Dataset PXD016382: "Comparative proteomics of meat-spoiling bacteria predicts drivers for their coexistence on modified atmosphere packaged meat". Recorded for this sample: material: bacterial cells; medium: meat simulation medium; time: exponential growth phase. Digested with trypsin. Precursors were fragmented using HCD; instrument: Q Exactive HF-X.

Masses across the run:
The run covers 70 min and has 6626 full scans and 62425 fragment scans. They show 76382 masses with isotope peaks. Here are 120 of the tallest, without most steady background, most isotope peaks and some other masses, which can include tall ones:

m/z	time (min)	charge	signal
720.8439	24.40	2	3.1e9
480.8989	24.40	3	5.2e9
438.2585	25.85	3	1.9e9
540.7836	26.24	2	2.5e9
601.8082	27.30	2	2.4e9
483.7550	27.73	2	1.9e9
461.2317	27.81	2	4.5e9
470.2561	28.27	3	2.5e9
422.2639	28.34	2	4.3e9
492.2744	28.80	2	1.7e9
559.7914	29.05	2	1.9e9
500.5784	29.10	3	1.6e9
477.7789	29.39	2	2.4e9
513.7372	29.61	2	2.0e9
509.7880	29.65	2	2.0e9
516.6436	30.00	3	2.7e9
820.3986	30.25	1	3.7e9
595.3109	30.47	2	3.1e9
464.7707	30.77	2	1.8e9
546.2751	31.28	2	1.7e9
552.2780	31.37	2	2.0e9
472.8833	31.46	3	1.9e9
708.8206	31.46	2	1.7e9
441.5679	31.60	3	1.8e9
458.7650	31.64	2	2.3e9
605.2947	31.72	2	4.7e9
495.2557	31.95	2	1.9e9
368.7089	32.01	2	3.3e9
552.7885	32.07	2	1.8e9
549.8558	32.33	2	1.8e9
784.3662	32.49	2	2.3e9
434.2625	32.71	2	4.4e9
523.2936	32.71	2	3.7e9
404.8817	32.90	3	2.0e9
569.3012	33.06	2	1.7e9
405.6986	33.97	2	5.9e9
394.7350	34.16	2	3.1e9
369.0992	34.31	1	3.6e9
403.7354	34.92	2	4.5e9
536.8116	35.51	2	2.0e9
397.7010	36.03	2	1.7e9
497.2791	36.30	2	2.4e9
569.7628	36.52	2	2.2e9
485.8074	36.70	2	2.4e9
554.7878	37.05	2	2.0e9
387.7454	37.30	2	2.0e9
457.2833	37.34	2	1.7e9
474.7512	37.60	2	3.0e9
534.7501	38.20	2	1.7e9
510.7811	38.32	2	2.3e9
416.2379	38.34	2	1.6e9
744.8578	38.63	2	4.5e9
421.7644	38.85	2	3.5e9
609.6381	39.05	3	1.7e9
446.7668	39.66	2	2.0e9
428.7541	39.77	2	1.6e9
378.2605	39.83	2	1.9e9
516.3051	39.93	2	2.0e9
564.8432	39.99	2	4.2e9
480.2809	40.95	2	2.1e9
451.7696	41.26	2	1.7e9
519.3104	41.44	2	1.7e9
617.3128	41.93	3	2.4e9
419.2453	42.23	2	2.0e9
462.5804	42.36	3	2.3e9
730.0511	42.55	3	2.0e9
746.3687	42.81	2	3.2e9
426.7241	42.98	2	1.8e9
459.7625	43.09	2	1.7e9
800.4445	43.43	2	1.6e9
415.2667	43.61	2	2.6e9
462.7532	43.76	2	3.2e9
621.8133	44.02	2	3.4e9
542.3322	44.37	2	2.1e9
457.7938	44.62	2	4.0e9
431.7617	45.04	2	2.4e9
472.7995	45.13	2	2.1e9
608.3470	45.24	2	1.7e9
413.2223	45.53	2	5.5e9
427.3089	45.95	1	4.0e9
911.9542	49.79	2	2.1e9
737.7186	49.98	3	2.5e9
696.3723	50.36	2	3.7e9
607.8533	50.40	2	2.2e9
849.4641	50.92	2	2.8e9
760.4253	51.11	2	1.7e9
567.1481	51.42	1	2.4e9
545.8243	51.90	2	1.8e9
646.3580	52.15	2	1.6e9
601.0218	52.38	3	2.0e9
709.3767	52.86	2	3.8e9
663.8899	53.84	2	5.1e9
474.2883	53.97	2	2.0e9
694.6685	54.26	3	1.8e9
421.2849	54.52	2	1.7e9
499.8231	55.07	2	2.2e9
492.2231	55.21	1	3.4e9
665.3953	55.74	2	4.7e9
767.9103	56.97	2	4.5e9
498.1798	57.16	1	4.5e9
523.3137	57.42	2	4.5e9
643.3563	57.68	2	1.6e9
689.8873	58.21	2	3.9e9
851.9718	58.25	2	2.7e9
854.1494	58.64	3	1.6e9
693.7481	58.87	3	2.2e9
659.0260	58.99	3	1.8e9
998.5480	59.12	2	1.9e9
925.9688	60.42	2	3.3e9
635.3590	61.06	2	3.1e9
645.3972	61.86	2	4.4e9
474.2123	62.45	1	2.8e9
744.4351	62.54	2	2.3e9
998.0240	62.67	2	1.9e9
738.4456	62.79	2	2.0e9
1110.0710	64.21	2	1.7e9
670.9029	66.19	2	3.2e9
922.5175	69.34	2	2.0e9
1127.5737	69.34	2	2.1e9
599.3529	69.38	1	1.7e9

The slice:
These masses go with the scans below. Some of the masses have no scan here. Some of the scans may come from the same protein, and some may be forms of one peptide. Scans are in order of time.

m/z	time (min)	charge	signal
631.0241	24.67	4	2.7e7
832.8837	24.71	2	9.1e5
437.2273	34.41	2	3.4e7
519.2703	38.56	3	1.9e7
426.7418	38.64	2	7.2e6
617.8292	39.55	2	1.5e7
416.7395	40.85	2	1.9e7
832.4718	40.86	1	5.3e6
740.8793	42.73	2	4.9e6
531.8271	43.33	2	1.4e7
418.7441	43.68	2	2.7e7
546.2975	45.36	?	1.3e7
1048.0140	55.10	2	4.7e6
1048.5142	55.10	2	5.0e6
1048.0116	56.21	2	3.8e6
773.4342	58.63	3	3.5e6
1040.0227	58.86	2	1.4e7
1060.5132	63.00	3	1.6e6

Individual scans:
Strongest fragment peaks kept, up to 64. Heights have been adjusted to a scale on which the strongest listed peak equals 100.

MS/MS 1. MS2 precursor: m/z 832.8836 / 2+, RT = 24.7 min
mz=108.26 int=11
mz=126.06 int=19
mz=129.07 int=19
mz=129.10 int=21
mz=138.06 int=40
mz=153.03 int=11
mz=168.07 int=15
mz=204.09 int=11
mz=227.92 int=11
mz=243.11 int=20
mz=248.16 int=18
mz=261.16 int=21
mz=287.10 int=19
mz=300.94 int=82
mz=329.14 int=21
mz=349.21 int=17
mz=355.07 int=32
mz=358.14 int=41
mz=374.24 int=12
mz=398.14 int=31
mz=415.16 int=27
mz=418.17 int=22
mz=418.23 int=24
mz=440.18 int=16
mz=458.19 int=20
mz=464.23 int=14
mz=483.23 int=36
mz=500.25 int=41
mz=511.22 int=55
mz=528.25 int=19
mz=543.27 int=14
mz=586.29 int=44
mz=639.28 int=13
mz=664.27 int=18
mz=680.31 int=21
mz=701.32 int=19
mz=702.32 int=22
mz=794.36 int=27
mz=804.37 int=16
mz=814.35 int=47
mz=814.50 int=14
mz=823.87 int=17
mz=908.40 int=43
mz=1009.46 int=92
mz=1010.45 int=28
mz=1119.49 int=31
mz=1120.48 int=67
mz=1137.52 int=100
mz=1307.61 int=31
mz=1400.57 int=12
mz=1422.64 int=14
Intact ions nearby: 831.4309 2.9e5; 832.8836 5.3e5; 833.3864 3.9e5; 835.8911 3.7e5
Assignment: AGNDGIQTNNSEDTTK (prob. 99%)
From: Carbohydrate-binding domain-containing protein (RAK27_15525, A0AAW9K636)
Fragment ions: y10 at 1137.52, y9 at 1009.46, y10-NH3 at 1120.48, b6-NH3 at 511.22, y8 at 908.40, a6 at 500.25, b4 at 358.14, b5-NH3 at 398.14, y12 at 1307.61, y10-H2O at 1119.49, b5 at 415.16, y7 at 794.36, y1-H2O at 129.10, y6 at 680.31, b3 at 243.11, b2 at 129.07, b6 at 528.25, int. GND at 287.10, y2 at 248.16, p-H2O++ at 823.87, y3 at 349.21, y13 at 1422.64, y4 at 464.23, b7-NH3 at 639.28, b14-NH3 at 1400.57

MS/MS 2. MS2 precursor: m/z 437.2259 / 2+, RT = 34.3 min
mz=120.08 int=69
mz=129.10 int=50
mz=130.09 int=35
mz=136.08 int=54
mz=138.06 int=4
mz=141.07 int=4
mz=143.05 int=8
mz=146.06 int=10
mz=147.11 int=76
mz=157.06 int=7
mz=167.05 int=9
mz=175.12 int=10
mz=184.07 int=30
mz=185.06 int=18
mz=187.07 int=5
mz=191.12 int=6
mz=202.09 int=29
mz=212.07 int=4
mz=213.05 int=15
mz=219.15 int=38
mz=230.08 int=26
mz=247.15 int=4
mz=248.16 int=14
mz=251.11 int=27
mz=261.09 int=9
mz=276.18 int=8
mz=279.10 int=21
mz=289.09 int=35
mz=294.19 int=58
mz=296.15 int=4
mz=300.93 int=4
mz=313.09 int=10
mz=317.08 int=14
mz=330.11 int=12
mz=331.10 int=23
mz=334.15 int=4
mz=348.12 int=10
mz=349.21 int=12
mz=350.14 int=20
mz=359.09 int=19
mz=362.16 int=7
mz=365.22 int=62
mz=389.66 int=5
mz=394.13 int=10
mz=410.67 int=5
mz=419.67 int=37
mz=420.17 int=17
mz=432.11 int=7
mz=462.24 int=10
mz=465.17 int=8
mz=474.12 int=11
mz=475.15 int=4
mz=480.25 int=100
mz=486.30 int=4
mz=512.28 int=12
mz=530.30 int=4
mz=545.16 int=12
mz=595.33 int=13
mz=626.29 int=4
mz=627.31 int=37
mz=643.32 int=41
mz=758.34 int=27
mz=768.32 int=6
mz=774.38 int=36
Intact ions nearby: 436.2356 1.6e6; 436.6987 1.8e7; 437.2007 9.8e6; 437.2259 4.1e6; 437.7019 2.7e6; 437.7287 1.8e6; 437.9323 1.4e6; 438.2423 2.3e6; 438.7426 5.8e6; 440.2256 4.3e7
Assignment: VFDYTTK (prob. 99%)
From: NADP-dependent malic enzyme (RAK27_14050, A0AAW9K4X3)
Fragment ions: y1 at 147.11, immonium F at 120.08, immonium Y at 136.08, y1-H2O at 129.10, a2 at 219.15, y5 at 627.31, y6 at 774.38, y1-NH3 at 130.09, y2 at 248.16, y4 at 512.28, y3 at 349.21, b2 at 247.15, b5 at 626.29
Probably co-isolated: NDYDAFK (2+, m/z 436.70): b2 at 230.08, y2 at 294.19, y3 at 365.22, y4 at 480.25, y5 at 643.32, y6 at 758.34

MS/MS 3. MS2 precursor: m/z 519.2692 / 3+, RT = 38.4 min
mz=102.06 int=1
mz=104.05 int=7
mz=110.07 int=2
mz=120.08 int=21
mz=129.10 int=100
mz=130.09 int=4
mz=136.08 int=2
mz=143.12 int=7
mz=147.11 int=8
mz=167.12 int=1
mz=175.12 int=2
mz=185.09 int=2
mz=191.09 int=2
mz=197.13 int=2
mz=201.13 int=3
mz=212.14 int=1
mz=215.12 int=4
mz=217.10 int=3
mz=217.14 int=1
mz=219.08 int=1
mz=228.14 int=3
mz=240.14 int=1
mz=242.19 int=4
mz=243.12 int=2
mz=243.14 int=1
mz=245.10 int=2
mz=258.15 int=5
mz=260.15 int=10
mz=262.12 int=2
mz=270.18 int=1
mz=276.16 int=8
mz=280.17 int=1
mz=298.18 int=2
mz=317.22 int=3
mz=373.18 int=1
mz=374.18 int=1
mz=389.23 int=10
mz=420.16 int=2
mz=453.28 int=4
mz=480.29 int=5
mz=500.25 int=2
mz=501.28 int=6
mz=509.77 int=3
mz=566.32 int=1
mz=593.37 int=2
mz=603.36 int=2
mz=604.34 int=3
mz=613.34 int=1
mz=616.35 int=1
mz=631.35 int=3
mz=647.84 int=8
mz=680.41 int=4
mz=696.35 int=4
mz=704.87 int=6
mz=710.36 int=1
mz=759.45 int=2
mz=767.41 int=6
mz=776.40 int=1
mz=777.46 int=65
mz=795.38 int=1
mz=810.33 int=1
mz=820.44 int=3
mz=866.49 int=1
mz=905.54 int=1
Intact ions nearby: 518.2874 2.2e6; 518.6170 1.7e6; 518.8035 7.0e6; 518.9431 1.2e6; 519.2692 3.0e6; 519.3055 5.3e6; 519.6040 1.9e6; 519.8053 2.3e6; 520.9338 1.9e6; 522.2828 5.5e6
Assignment: FNSFRPTETSLEK (prob. 90%)
From: Cellulose biosynthesis cyclic di-GMP-binding regulatory protein BcsB (RAK27_11115, A0AAW9K010)
Fragment ions: y1-H2O at 129.10, immonium F at 120.08, y1 at 147.11, y11++ at 647.84, y2 at 276.16, y12++ at 704.87, y2-H2O at 258.15, y12-NH3++ at 696.35, y1-NH3 at 130.09, b2 at 262.12, b2-NH3 at 245.10, immonium E at 102.06

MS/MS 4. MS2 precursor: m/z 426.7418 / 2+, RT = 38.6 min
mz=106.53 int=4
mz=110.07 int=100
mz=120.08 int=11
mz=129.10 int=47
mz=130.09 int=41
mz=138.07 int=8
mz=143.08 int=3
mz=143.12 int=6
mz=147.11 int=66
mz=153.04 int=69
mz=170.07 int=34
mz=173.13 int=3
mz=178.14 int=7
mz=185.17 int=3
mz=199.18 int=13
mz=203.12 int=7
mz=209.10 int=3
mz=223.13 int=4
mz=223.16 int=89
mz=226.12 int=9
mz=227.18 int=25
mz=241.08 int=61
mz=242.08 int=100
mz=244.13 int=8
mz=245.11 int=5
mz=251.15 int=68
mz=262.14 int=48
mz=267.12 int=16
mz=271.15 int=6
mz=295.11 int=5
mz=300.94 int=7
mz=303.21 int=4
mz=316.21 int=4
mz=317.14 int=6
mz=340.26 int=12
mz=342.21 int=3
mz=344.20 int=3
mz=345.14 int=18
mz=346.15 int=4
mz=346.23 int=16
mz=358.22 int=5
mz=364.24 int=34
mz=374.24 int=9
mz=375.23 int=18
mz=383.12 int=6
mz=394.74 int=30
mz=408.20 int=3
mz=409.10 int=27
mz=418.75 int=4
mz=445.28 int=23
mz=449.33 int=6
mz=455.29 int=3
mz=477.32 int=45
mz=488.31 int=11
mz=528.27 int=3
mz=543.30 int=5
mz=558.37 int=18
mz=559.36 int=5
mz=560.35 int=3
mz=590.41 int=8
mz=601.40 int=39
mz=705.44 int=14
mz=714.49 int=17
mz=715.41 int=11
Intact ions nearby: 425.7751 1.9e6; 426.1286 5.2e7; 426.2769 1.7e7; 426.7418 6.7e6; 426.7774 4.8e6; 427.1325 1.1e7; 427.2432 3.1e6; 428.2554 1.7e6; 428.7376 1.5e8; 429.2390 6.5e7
Assignment: M(ox)FLAAGVK (prob. 99%)
From: NADP-dependent malic enzyme (RAK27_14050, A0AAW9K4X3)
Fragment ions: y1 at 147.11, y1-H2O at 129.10, y1-NH3 at 130.09, p-CH4SO++ at 394.74, y5 at 445.28, y6 at 558.37, a2 at 267.12, y7 at 705.44, immonium F at 120.08, y4 at 374.24, b2 at 295.11, b6-CH4SO at 543.30, y3 at 303.21, b3 at 408.20, b3-CH4SO at 344.20

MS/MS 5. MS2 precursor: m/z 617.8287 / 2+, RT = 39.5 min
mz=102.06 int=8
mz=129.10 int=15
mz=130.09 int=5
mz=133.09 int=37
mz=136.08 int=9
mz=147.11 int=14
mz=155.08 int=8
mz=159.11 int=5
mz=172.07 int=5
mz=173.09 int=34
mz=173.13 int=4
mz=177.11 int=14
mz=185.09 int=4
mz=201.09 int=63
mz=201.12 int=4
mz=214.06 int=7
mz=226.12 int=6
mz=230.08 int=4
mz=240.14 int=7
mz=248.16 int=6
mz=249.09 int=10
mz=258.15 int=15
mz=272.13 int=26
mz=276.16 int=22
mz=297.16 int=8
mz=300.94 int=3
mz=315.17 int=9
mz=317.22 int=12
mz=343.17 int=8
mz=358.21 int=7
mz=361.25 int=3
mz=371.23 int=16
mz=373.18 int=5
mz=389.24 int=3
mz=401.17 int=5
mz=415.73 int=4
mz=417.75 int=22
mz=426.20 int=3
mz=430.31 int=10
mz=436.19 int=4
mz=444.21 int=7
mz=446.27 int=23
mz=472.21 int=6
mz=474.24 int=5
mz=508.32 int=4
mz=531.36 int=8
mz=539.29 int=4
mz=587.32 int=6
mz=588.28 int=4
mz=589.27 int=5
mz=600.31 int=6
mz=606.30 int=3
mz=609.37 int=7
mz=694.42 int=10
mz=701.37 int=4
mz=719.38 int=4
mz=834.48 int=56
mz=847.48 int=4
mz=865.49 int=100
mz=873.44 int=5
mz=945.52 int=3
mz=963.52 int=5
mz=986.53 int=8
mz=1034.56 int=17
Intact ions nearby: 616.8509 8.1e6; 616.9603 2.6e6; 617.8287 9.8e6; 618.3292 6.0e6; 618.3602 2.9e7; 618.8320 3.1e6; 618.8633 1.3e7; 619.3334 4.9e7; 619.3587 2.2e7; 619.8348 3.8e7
Assignment: AEAEPQTFITK (prob. 99%)
From: Cellulose biosynthesis cyclic di-GMP-binding regulatory protein BcsB (RAK27_11115, A0AAW9K010)
Fragment ions: b2 at 201.09, y7 at 834.48, a2 at 173.09, b3 at 272.13, y7++ at 417.75, y9 at 1034.56, y1-H2O at 129.10, y1 at 147.11, immonium E at 102.06, y5 at 609.37, y2 at 248.16, int. PQTFI at 587.32, y1-NH3 at 130.09, y8 at 963.52, b4 at 401.17, a4 at 373.18, int. PQTF at 474.24, y4 at 508.32, y3 at 361.25, y8-H2O at 945.52, int. AEPQ at 426.20

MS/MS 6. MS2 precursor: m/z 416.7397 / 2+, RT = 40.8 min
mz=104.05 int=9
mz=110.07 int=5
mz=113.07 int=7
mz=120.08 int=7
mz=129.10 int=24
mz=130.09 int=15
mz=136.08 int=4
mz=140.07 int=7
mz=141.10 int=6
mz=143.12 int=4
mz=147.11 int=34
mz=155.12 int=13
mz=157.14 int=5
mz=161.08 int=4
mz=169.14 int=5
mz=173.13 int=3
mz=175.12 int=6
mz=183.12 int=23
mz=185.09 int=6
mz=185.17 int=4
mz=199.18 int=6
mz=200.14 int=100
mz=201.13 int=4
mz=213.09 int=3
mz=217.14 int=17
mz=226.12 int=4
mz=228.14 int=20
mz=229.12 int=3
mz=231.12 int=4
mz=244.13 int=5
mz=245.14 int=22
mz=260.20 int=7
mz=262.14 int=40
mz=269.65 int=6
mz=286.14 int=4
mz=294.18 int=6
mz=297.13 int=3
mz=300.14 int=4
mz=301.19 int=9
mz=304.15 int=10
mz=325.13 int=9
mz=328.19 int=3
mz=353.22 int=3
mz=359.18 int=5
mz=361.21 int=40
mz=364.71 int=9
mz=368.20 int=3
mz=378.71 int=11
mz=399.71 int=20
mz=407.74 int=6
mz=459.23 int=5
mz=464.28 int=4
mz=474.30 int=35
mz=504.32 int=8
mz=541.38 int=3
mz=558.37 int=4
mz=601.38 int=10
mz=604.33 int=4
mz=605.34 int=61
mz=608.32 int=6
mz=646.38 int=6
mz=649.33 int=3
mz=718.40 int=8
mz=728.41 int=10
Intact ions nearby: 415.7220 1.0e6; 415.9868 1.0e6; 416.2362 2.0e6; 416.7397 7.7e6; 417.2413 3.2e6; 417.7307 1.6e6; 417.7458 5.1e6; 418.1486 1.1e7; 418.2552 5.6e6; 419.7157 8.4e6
Assignment: NLMIVDK (prob. 99%)
From: NADP-dependent malic enzyme (RAK27_14050, A0AAW9K4X3)
Fragment ions: a2 at 200.14, y5 at 605.34, y3 at 361.21, y2 at 262.14, y4 at 474.30, y1 at 147.11, y1-H2O at 129.10, int. LM at 245.14, b2 at 228.14, int. LM-CO at 217.14, y1-NH3 at 130.09, immonium M at 104.05, p-H2O++ at 407.74, b3 at 359.18, y2-H2O at 244.13, int. MIVD at 459.23, int. IVD at 328.19

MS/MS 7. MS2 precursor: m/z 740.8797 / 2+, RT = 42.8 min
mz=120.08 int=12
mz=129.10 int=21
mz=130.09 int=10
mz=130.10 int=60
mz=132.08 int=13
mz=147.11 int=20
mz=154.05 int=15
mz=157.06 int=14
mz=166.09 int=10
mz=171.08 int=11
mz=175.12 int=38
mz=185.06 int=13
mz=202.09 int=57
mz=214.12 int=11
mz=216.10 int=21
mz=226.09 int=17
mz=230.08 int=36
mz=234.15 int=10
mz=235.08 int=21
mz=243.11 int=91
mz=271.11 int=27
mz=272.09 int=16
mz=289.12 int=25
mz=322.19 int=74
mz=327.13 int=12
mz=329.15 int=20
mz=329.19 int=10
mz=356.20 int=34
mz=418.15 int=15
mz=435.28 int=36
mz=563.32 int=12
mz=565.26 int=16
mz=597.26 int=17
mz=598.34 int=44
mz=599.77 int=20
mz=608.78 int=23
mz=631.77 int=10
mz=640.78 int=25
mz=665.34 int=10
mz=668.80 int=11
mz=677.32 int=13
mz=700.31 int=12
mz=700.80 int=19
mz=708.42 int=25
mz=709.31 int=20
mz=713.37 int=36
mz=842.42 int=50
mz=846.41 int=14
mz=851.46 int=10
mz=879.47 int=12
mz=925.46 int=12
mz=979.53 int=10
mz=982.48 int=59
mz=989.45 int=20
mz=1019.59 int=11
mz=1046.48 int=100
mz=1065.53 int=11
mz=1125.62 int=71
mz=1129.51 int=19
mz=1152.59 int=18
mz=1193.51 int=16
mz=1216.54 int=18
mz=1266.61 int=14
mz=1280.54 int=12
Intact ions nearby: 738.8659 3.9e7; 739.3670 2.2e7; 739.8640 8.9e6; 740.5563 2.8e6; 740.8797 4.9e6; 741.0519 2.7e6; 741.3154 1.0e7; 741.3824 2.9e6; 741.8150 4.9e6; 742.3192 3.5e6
Assignment: NDVSSVTLSINGM(ox)K (prob. 80%)
From: Cellulose biosynthesis cyclic di-GMP-binding regulatory protein BcsB (RAK27_11115, A0AAW9K010), if the peptide is right
Fragment ions: a2 at 202.09, b2 at 230.08, y1-H2O at 129.10, b3 at 329.15, y1 at 147.11, y8 at 879.47, y1-NH3 at 130.09, y6 at 665.34
Probably co-isolated: SNSM(ox)GM(ox)EDYIFR (2+, m/z 741.32): y1 at 175.12, b3 at 289.12, y2 at 322.19, y3 at 435.28, y4 at 598.34, y5 at 713.37, y6 at 842.42, y7 at 989.45, y8 at 1046.48, y9 at 1193.51, y10 at 1280.54

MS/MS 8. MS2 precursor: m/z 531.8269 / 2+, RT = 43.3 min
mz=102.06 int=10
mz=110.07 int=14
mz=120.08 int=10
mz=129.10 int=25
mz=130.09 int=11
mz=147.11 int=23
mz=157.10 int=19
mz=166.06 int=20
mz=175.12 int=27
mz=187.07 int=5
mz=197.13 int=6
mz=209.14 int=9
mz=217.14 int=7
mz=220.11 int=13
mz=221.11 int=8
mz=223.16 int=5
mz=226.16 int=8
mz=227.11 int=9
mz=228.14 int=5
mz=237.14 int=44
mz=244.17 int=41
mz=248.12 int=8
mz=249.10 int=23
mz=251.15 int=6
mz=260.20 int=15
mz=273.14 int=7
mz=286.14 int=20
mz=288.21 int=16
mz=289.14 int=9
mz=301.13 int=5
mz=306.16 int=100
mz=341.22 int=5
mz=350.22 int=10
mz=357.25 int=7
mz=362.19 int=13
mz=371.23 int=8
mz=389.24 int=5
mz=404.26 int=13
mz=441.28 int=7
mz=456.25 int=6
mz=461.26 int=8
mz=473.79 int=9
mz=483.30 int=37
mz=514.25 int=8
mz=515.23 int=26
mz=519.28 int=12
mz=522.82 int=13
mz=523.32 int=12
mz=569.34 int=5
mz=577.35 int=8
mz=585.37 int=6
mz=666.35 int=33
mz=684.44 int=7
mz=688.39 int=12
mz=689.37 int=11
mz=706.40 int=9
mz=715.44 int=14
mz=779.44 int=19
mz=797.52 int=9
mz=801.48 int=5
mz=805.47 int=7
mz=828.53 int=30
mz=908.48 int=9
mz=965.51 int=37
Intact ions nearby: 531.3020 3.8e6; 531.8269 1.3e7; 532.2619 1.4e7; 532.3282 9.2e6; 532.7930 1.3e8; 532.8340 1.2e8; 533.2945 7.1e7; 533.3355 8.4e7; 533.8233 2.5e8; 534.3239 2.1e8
Assignment: QHLVIDIPK (prob. 99%)
From: Cellulose biosynthesis cyclic di-GMP-binding regulatory protein BcsB (RAK27_11115, A0AAW9K010)
Fragment ions: y2 at 244.17, y1-H2O at 129.10, y1 at 147.11, b2-NH3 at 249.10, immonium H at 110.07, p-H2O++ at 522.82, b3-NH3 at 362.19, b6-H2O at 688.39, p-NH3++ at 523.32, b6-NH3 at 689.37, y1-NH3 at 130.09, int. HLV at 350.22, y7 at 797.52, b6 at 706.40, b4-NH3 at 461.26, b2-H2O at 248.12, y2-H2O at 226.16, y3 at 357.25, y6 at 684.44, int. LVID at 441.28, y5 at 585.37
Probably co-isolated: VGEIFDGTVK (2+, m/z 532.79): b2 at 157.10, b3 at 286.14, y4 at 404.26, y5 at 519.28, y6 at 666.35, y7 at 779.44, y8 at 908.48, y9 at 965.51

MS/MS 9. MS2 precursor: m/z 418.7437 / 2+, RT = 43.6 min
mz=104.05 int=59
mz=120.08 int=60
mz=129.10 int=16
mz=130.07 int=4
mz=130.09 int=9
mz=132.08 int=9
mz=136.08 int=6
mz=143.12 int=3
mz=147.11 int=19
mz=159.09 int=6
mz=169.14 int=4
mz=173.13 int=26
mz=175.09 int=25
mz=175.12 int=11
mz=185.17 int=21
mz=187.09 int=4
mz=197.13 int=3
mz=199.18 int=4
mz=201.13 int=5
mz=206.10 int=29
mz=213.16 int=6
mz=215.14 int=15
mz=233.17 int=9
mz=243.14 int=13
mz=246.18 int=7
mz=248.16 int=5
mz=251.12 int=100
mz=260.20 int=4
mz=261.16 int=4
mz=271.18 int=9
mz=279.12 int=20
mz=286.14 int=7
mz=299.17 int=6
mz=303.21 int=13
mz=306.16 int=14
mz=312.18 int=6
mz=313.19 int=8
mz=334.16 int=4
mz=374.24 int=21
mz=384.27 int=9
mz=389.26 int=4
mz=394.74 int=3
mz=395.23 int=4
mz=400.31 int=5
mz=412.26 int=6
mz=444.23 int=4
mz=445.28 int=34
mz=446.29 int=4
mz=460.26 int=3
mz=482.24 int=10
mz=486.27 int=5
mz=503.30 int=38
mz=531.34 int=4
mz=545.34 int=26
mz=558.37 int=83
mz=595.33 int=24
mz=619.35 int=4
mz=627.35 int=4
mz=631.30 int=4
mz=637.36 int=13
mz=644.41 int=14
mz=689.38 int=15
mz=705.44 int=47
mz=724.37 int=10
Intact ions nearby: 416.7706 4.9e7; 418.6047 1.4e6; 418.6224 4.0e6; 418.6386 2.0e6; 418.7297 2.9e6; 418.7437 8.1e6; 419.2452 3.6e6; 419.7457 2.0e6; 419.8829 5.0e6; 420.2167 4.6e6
Compared with scan 4, this peptide measures about 16.00 Da lighter. Shared peaks include scan 4's y1, y3, y4, y5, y6 and y7. Shifted by that mass: scan 4's b2 to 279.12.
Assignment: MFLAAGVK (prob. 99%)
From: NADP-dependent malic enzyme (RAK27_14050, A0AAW9K4X3)
Fragment ions: a2 at 251.12, y6 at 558.37, immonium F at 120.08, immonium M at 104.05, y7 at 705.44, y5 at 445.28, y4 at 374.24, b2 at 279.12, y1 at 147.11, y1-H2O at 129.10, y3 at 303.21, y1-NH3 at 130.09, int. FL-CO at 233.17, int. LAAG at 313.19, y2 at 246.18, int. AAGV at 299.17, int. FL at 261.16

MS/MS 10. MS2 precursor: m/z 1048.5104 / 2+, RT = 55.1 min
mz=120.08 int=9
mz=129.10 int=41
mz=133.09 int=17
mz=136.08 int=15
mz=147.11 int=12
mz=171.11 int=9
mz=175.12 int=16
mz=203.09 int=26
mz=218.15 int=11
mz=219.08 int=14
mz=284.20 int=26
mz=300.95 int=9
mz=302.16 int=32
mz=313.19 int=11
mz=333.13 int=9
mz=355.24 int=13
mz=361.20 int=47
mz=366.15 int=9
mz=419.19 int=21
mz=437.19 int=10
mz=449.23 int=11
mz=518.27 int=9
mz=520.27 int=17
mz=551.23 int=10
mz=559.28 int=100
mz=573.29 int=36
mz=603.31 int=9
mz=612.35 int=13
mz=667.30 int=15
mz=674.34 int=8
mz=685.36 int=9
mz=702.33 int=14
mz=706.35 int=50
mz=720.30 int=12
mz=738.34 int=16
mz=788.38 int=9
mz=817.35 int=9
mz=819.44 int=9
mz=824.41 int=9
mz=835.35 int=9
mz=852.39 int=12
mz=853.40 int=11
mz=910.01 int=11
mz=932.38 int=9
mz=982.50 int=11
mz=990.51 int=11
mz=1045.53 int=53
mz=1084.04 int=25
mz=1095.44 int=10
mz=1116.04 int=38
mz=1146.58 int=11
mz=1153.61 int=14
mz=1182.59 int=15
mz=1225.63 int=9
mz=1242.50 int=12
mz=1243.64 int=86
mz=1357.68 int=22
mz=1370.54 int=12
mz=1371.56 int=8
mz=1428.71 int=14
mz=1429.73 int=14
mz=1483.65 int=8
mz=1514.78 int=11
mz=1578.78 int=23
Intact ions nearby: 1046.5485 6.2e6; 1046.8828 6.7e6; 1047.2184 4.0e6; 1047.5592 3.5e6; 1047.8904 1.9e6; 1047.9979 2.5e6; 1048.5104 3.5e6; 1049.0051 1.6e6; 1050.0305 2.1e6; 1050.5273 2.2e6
Assignment: AMVFAM(ox)ANPTPEIFPDEAK via the M+1 peak (prob. 99%)
From: NADP-dependent malic enzyme (RAK27_14050, A0AAW9K4X3)
Fragment ions: y5 at 559.28, y11 at 1243.64, y9 at 1045.53, y6 at 706.35, y1-H2O at 129.10, b3 at 302.16, b2 at 203.09, y12 at 1357.68, b7 at 738.34, b6 at 667.30, y13 13C at 1429.73, int. AM(ox) at 219.08, y13 at 1428.71, y1 at 147.11, b8 at 852.39, y10 at 1146.58, y2 at 218.15, b4 at 449.23, int. FAM(ox)A at 437.19, immonium F at 120.08, int. M(ox)AN at 333.13, y11-H2O at 1225.63, y14++ at 788.38, y7 at 819.44, b7-CH4SO at 674.34

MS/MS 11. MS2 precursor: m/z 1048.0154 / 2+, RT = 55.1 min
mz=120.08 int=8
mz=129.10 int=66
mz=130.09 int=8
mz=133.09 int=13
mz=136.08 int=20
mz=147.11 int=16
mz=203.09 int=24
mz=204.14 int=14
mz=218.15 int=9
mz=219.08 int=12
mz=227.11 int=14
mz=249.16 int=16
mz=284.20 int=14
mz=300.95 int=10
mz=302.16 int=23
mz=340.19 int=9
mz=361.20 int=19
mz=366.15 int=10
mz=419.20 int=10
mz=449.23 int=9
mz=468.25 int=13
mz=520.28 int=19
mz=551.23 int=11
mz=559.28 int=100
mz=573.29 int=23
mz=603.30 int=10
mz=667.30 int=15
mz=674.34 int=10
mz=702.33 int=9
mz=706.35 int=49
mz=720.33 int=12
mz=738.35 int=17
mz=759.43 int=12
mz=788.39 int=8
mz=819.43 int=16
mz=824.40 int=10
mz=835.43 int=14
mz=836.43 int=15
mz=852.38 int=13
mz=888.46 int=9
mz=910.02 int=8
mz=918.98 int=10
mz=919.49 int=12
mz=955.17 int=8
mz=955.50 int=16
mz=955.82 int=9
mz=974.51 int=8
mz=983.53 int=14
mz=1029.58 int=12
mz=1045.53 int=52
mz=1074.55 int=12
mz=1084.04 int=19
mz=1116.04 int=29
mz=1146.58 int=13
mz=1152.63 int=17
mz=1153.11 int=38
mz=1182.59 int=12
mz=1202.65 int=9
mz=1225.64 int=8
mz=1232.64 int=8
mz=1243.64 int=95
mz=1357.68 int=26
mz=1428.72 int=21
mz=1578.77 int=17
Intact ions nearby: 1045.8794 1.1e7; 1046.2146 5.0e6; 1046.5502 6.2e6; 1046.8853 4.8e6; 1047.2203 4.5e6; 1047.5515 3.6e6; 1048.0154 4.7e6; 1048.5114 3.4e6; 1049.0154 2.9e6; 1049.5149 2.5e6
Assignment: AMVFAM(ox)ANPTPEIFPDEAK (prob. 99%)
From: NADP-dependent malic enzyme (RAK27_14050, A0AAW9K4X3)
Fragment ions: y5 at 559.28, y11 at 1243.64, y1-H2O at 129.10, y9 at 1045.53, y6 at 706.35, y12 at 1357.68, b2 at 203.09, b3 at 302.16, y13 at 1428.72, b7 at 738.35, y1 at 147.11, y7 at 819.43, b6 at 667.30, int. PE at 227.11, y10 at 1146.58, b8 at 852.38, int. AM(ox) at 219.08, b7-H2O at 720.33, b6-CH4SO at 603.30, b7-CH4SO at 674.34, b4 at 449.23, int. PEI at 340.19, y2 at 218.15, y11-H2O at 1225.64, y1-NH3 at 130.09, immonium F at 120.08, y14++ at 788.39

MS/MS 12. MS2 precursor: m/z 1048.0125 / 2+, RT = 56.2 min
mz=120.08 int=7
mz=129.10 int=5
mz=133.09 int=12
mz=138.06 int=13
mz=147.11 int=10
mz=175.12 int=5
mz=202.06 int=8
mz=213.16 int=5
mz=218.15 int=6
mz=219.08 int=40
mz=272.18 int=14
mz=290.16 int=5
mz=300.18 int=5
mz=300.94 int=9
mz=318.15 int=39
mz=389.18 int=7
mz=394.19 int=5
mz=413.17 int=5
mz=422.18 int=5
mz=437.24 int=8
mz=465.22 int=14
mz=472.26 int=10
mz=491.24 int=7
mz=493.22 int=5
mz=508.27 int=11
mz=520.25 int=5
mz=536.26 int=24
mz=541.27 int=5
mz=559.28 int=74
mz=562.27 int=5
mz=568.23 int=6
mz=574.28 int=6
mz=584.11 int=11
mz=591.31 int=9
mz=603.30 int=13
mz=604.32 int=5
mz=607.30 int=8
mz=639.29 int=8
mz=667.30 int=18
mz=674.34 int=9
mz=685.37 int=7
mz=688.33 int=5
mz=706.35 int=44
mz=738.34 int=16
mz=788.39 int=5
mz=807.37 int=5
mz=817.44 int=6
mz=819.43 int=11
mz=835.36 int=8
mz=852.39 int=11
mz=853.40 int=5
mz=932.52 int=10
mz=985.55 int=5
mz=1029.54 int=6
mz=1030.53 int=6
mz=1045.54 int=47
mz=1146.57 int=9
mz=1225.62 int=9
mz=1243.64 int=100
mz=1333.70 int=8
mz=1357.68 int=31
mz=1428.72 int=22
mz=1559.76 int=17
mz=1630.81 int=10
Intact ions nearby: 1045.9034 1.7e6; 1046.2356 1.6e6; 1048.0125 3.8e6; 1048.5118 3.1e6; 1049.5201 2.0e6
Same precursor as scan 11. A modification may sit on another residue here, which would move the fragments between the two sites. Recurring here: that scan's y5, y6, y7, y9, y10, y11, y12 and y13.
Assignment: AM(ox)VFAMANPTPEIFPDEAK (prob. 99%)
From: NADP-dependent malic enzyme (RAK27_14050, A0AAW9K4X3)
Fragment ions: y11 at 1243.64, y5 at 559.28, y9 at 1045.54, y6 at 706.35, b2 at 219.08, b3 at 318.15, y12 at 1357.68, b5 at 536.26, y13 at 1428.72, b6 at 667.30, y14 at 1559.76, b7 at 738.34, b4 at 465.22, b6-CH4SO at 603.30, a5 at 508.27, y7 at 819.43, b8 at 852.39, b5-CH4SO at 472.26, y15 at 1630.81, y1 at 147.11, b7-CH4SO at 674.34, y11-H2O at 1225.62, y10 at 1146.57, b8-NH3 at 835.36, int. PTPEIF at 685.37, immonium F at 120.08, y2 at 218.15, y5-H2O at 541.27, y1-H2O at 129.10, int. PDEA at 413.17, int. M(ox)VF at 394.19, b8-CH4SO at 788.39, a3 at 290.16

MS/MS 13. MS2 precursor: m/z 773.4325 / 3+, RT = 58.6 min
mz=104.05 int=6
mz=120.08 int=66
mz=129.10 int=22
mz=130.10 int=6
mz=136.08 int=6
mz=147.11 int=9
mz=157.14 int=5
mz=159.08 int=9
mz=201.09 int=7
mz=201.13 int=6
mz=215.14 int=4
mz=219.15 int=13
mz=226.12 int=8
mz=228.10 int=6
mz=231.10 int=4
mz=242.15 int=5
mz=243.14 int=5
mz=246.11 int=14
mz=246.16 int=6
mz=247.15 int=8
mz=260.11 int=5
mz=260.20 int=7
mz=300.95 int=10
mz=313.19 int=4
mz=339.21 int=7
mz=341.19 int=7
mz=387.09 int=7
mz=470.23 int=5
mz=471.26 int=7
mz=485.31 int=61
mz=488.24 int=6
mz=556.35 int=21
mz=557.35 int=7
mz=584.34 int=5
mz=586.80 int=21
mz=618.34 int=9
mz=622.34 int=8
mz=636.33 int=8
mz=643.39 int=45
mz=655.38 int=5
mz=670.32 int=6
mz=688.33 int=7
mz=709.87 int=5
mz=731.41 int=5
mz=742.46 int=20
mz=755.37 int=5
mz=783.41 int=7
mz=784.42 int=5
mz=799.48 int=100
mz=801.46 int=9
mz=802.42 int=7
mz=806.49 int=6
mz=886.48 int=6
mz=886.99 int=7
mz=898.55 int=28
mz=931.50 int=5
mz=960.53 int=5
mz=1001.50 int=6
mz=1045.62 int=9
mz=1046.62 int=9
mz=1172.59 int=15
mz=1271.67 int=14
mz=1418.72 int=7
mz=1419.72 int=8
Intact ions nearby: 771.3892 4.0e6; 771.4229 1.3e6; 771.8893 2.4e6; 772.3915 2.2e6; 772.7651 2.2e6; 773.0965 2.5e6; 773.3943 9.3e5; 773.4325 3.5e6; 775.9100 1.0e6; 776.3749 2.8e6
Assignment: TGSLEEALKGADVFVGVSAPGALK via the M+2 peak (prob. 99%)
From: NADP-dependent malic enzyme (RAK27_14050, A0AAW9K4X3)
Fragment ions: y9 at 799.48, immonium F at 120.08, y5 at 485.31, y7 at 643.39, y10 at 898.55, y1-H2O at 129.10, b12++ at 586.80, y6 at 556.35, y8 at 742.46, b12 at 1172.59, b13 at 1271.67, b3 at 246.11, int. VF-CO at 219.15, y1 at 147.11, b2 at 159.08, y11 13C at 1046.62, y11 at 1045.62, int. APG at 226.12, b14 13C at 1419.72, b13++ at 636.33, int. VF at 247.15, int. PGAL at 339.21, b8-H2O at 783.41, int. EA at 201.09, b14 at 1418.72, b7 at 688.33, y2 at 260.20, b4-H2O at 341.19, int. SL at 201.13, b5 at 488.24, b3-H2O at 228.10, b7-H2O at 670.32, b14++ at 709.87, int. LE at 243.14, int. GAL at 242.15, b5-H2O at 470.23, y7-H2O++ at 313.19, int. LE-CO at 215.14

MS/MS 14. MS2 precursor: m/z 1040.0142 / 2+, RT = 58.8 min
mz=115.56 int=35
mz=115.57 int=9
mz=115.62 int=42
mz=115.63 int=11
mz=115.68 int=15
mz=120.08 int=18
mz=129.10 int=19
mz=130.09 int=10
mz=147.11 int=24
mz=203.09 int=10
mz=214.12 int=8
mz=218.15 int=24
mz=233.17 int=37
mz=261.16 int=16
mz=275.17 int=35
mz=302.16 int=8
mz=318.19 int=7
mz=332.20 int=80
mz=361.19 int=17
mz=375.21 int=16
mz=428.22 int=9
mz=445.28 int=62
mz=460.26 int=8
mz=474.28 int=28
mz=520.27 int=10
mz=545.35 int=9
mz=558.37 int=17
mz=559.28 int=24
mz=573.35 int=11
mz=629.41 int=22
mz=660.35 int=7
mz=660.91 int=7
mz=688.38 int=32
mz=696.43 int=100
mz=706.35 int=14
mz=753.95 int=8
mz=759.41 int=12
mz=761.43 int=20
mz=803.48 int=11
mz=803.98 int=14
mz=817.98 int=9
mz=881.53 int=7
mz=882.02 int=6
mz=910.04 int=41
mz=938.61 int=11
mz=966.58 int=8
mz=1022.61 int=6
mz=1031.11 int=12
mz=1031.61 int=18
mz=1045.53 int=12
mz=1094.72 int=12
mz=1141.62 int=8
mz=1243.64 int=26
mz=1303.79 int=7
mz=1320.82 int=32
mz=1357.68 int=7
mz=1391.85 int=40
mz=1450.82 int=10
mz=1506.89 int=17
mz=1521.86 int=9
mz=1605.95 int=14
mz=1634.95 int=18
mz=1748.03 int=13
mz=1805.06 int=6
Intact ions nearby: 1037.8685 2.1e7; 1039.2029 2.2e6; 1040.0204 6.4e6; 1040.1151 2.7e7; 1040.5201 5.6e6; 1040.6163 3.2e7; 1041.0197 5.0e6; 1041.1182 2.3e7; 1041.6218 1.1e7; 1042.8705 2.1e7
Compared with scan 12, this peptide measures about 16.00 Da lighter. The peaks in common include that scan's y1, y2, y5, y6, y9, y11 and y12. Shifted by that mass: scan 12's b2 to 203.09, b3 to 302.16, b5 to 520.27.
Assignment: AMVFAMANPTPEIFPDEAK (prob. 99%)
From: NADP-dependent malic enzyme (RAK27_14050, A0AAW9K4X3)
Fragment ions: y11 at 1243.64, y2 at 218.15, y1 at 147.11, y5 at 559.28, y1-H2O at 129.10, immonium F at 120.08, y6 at 706.35, y9 at 1045.53, y1-NH3 at 130.09, b5 at 520.27, b2 at 203.09, b3 at 302.16, y12 at 1357.68
Probably co-isolated: FIGGVVDAPERPLVAILGGAK (2+, m/z 1040.12): b2 at 261.16, y3 at 275.17, b3 at 318.19, y4 at 332.20, b4 at 375.21, y5 at 445.28, b5 at 474.28, y6 at 558.37, b6 at 573.35, y7 at 629.41, b7 at 688.38, b8 at 759.41, y10 at 938.61, y11 at 1094.72, b11 at 1141.62, y13 at 1320.82, y14 at 1391.85, b14 at 1450.82, y15 at 1506.89, b15 at 1521.86, y16 at 1605.95, b16 at 1634.95, b17 at 1748.03, b18 at 1805.06

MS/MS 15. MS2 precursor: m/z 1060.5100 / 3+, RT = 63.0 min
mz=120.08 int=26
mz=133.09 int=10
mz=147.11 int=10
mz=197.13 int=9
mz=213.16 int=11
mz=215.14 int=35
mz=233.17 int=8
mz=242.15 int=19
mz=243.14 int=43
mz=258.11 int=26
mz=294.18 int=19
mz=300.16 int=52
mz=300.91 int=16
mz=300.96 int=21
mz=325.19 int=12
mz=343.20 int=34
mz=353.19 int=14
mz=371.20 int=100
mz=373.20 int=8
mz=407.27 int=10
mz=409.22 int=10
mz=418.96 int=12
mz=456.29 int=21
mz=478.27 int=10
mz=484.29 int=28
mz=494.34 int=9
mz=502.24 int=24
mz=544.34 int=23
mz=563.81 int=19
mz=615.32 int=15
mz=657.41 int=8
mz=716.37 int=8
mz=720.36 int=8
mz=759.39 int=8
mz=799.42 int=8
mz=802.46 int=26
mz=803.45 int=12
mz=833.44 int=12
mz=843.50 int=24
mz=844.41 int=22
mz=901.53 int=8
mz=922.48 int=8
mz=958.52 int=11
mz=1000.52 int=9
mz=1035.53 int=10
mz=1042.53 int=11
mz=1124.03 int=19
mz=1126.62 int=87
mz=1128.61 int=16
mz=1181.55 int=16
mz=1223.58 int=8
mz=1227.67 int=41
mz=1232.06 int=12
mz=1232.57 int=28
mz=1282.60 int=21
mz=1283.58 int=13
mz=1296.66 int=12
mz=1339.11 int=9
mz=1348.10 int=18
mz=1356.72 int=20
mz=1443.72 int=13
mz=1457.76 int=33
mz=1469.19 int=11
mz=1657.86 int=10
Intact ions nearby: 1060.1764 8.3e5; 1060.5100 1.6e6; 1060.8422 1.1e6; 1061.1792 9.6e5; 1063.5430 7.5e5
Assignment: IEGAIMTTN(deam)GEDQC(cam)SLTETPADWLHIFK via the M+1 peak (prob. 90%)
From: Cellulose biosynthesis cyclic di-GMP-binding regulatory protein BcsB (RAK27_11115, A0AAW9K010)
Fragment ions: b4 at 371.20, y9 at 1126.62, b3 at 300.16, b2 at 243.14, y10 at 1227.67, a2 at 215.14, a4 at 343.20, y12 at 1457.76, b5 at 484.29, y21++ 13C at 1232.57, immonium F at 120.08, int. EGA at 258.11, y6 at 843.50, y4 at 544.34, y22++ at 1282.60, a5 at 456.29, y11 at 1356.72, y9++ at 563.81, int. GAI at 242.15, y2 at 294.18, y19++ at 1124.03, y23++ at 1348.10, y20++ at 1181.55, b6 at 615.32, b4-H2O at 353.19, y21++ at 1232.06, y7 at 958.52, y1 at 147.11, y14 at 1657.86, y3 at 407.27, y23-H2O++ at 1339.11, b8-H2O at 799.42, b7 at 716.37, y5 at 657.41, int. GAIM at 373.20

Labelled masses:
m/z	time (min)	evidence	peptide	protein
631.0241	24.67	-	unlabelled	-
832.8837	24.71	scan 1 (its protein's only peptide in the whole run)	AGNDGIQTNNSEDTTK	Carbohydrate-binding domain-containing protein (A0AAW9K636) (rests on one peptide)
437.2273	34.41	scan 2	VFDYTTK	NADP-dependent malic enzyme (A0AAW9K4X3)
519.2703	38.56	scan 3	FNSFRPTETSLEK	Cellulose biosynthesis cyclic di-GMP-binding regulatory protein BcsB (A0AAW9K010)
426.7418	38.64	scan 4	M(ox)FLAAGVK	NADP-dependent malic enzyme (A0AAW9K4X3)
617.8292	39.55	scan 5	AEAEPQTFITK	Cellulose biosynthesis cyclic di-GMP-binding regulatory protein BcsB (A0AAW9K010)
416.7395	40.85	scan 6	NLMIVDK	NADP-dependent malic enzyme (A0AAW9K4X3)
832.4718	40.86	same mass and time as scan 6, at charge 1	NLMIVDK	NADP-dependent malic enzyme (A0AAW9K4X3)
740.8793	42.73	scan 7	NDVSSVTLSINGM(ox)K (uncertain)	Cellulose biosynthesis cyclic di-GMP-binding regulatory protein BcsB (A0AAW9K010), if the peptide is right
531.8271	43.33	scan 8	QHLVIDIPK	Cellulose biosynthesis cyclic di-GMP-binding regulatory protein BcsB (A0AAW9K010)
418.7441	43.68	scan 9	MFLAAGVK	NADP-dependent malic enzyme (A0AAW9K4X3)
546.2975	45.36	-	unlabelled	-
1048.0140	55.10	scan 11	AMVFAM(ox)ANPTPEIFPDEAK	NADP-dependent malic enzyme (A0AAW9K4X3)
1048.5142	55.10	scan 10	AMVFAM(ox)ANPTPEIFPDEAK via the M+1 peak	NADP-dependent malic enzyme (A0AAW9K4X3)
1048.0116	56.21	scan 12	AM(ox)VFAMANPTPEIFPDEAK	NADP-dependent malic enzyme (A0AAW9K4X3)
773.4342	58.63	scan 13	TGSLEEALKGADVFVGVSAPGALK via the M+2 peak	NADP-dependent malic enzyme (A0AAW9K4X3)
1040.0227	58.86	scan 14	AMVFAMANPTPEIFPDEAK	NADP-dependent malic enzyme (A0AAW9K4X3)
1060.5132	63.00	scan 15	IEGAIMTTN(deam)GEDQC(cam)SLTETPADWLHIFK via the M+1 peak	Cellulose biosynthesis cyclic di-GMP-binding regulatory protein BcsB (A0AAW9K010)

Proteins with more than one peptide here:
- Scans 2, 4, 6, 9, 10, 11, 12, 13 and 14: 5 peptides of NADP-dependent malic enzyme (RAK27_14050, A0AAW9K4X3). These scans cover residues 55-61, 203-217, 245-268 and 279-297 of its 384 residues.
- Scans 3, 5, 8 and 15: 4 peptides of Cellulose biosynthesis cyclic di-GMP-binding regulatory protein BcsB (RAK27_11115, A0AAW9K010). These scans cover residues 25-35, 93-114 and 126-153 of its 693 residues. Scan 7 may belong here too.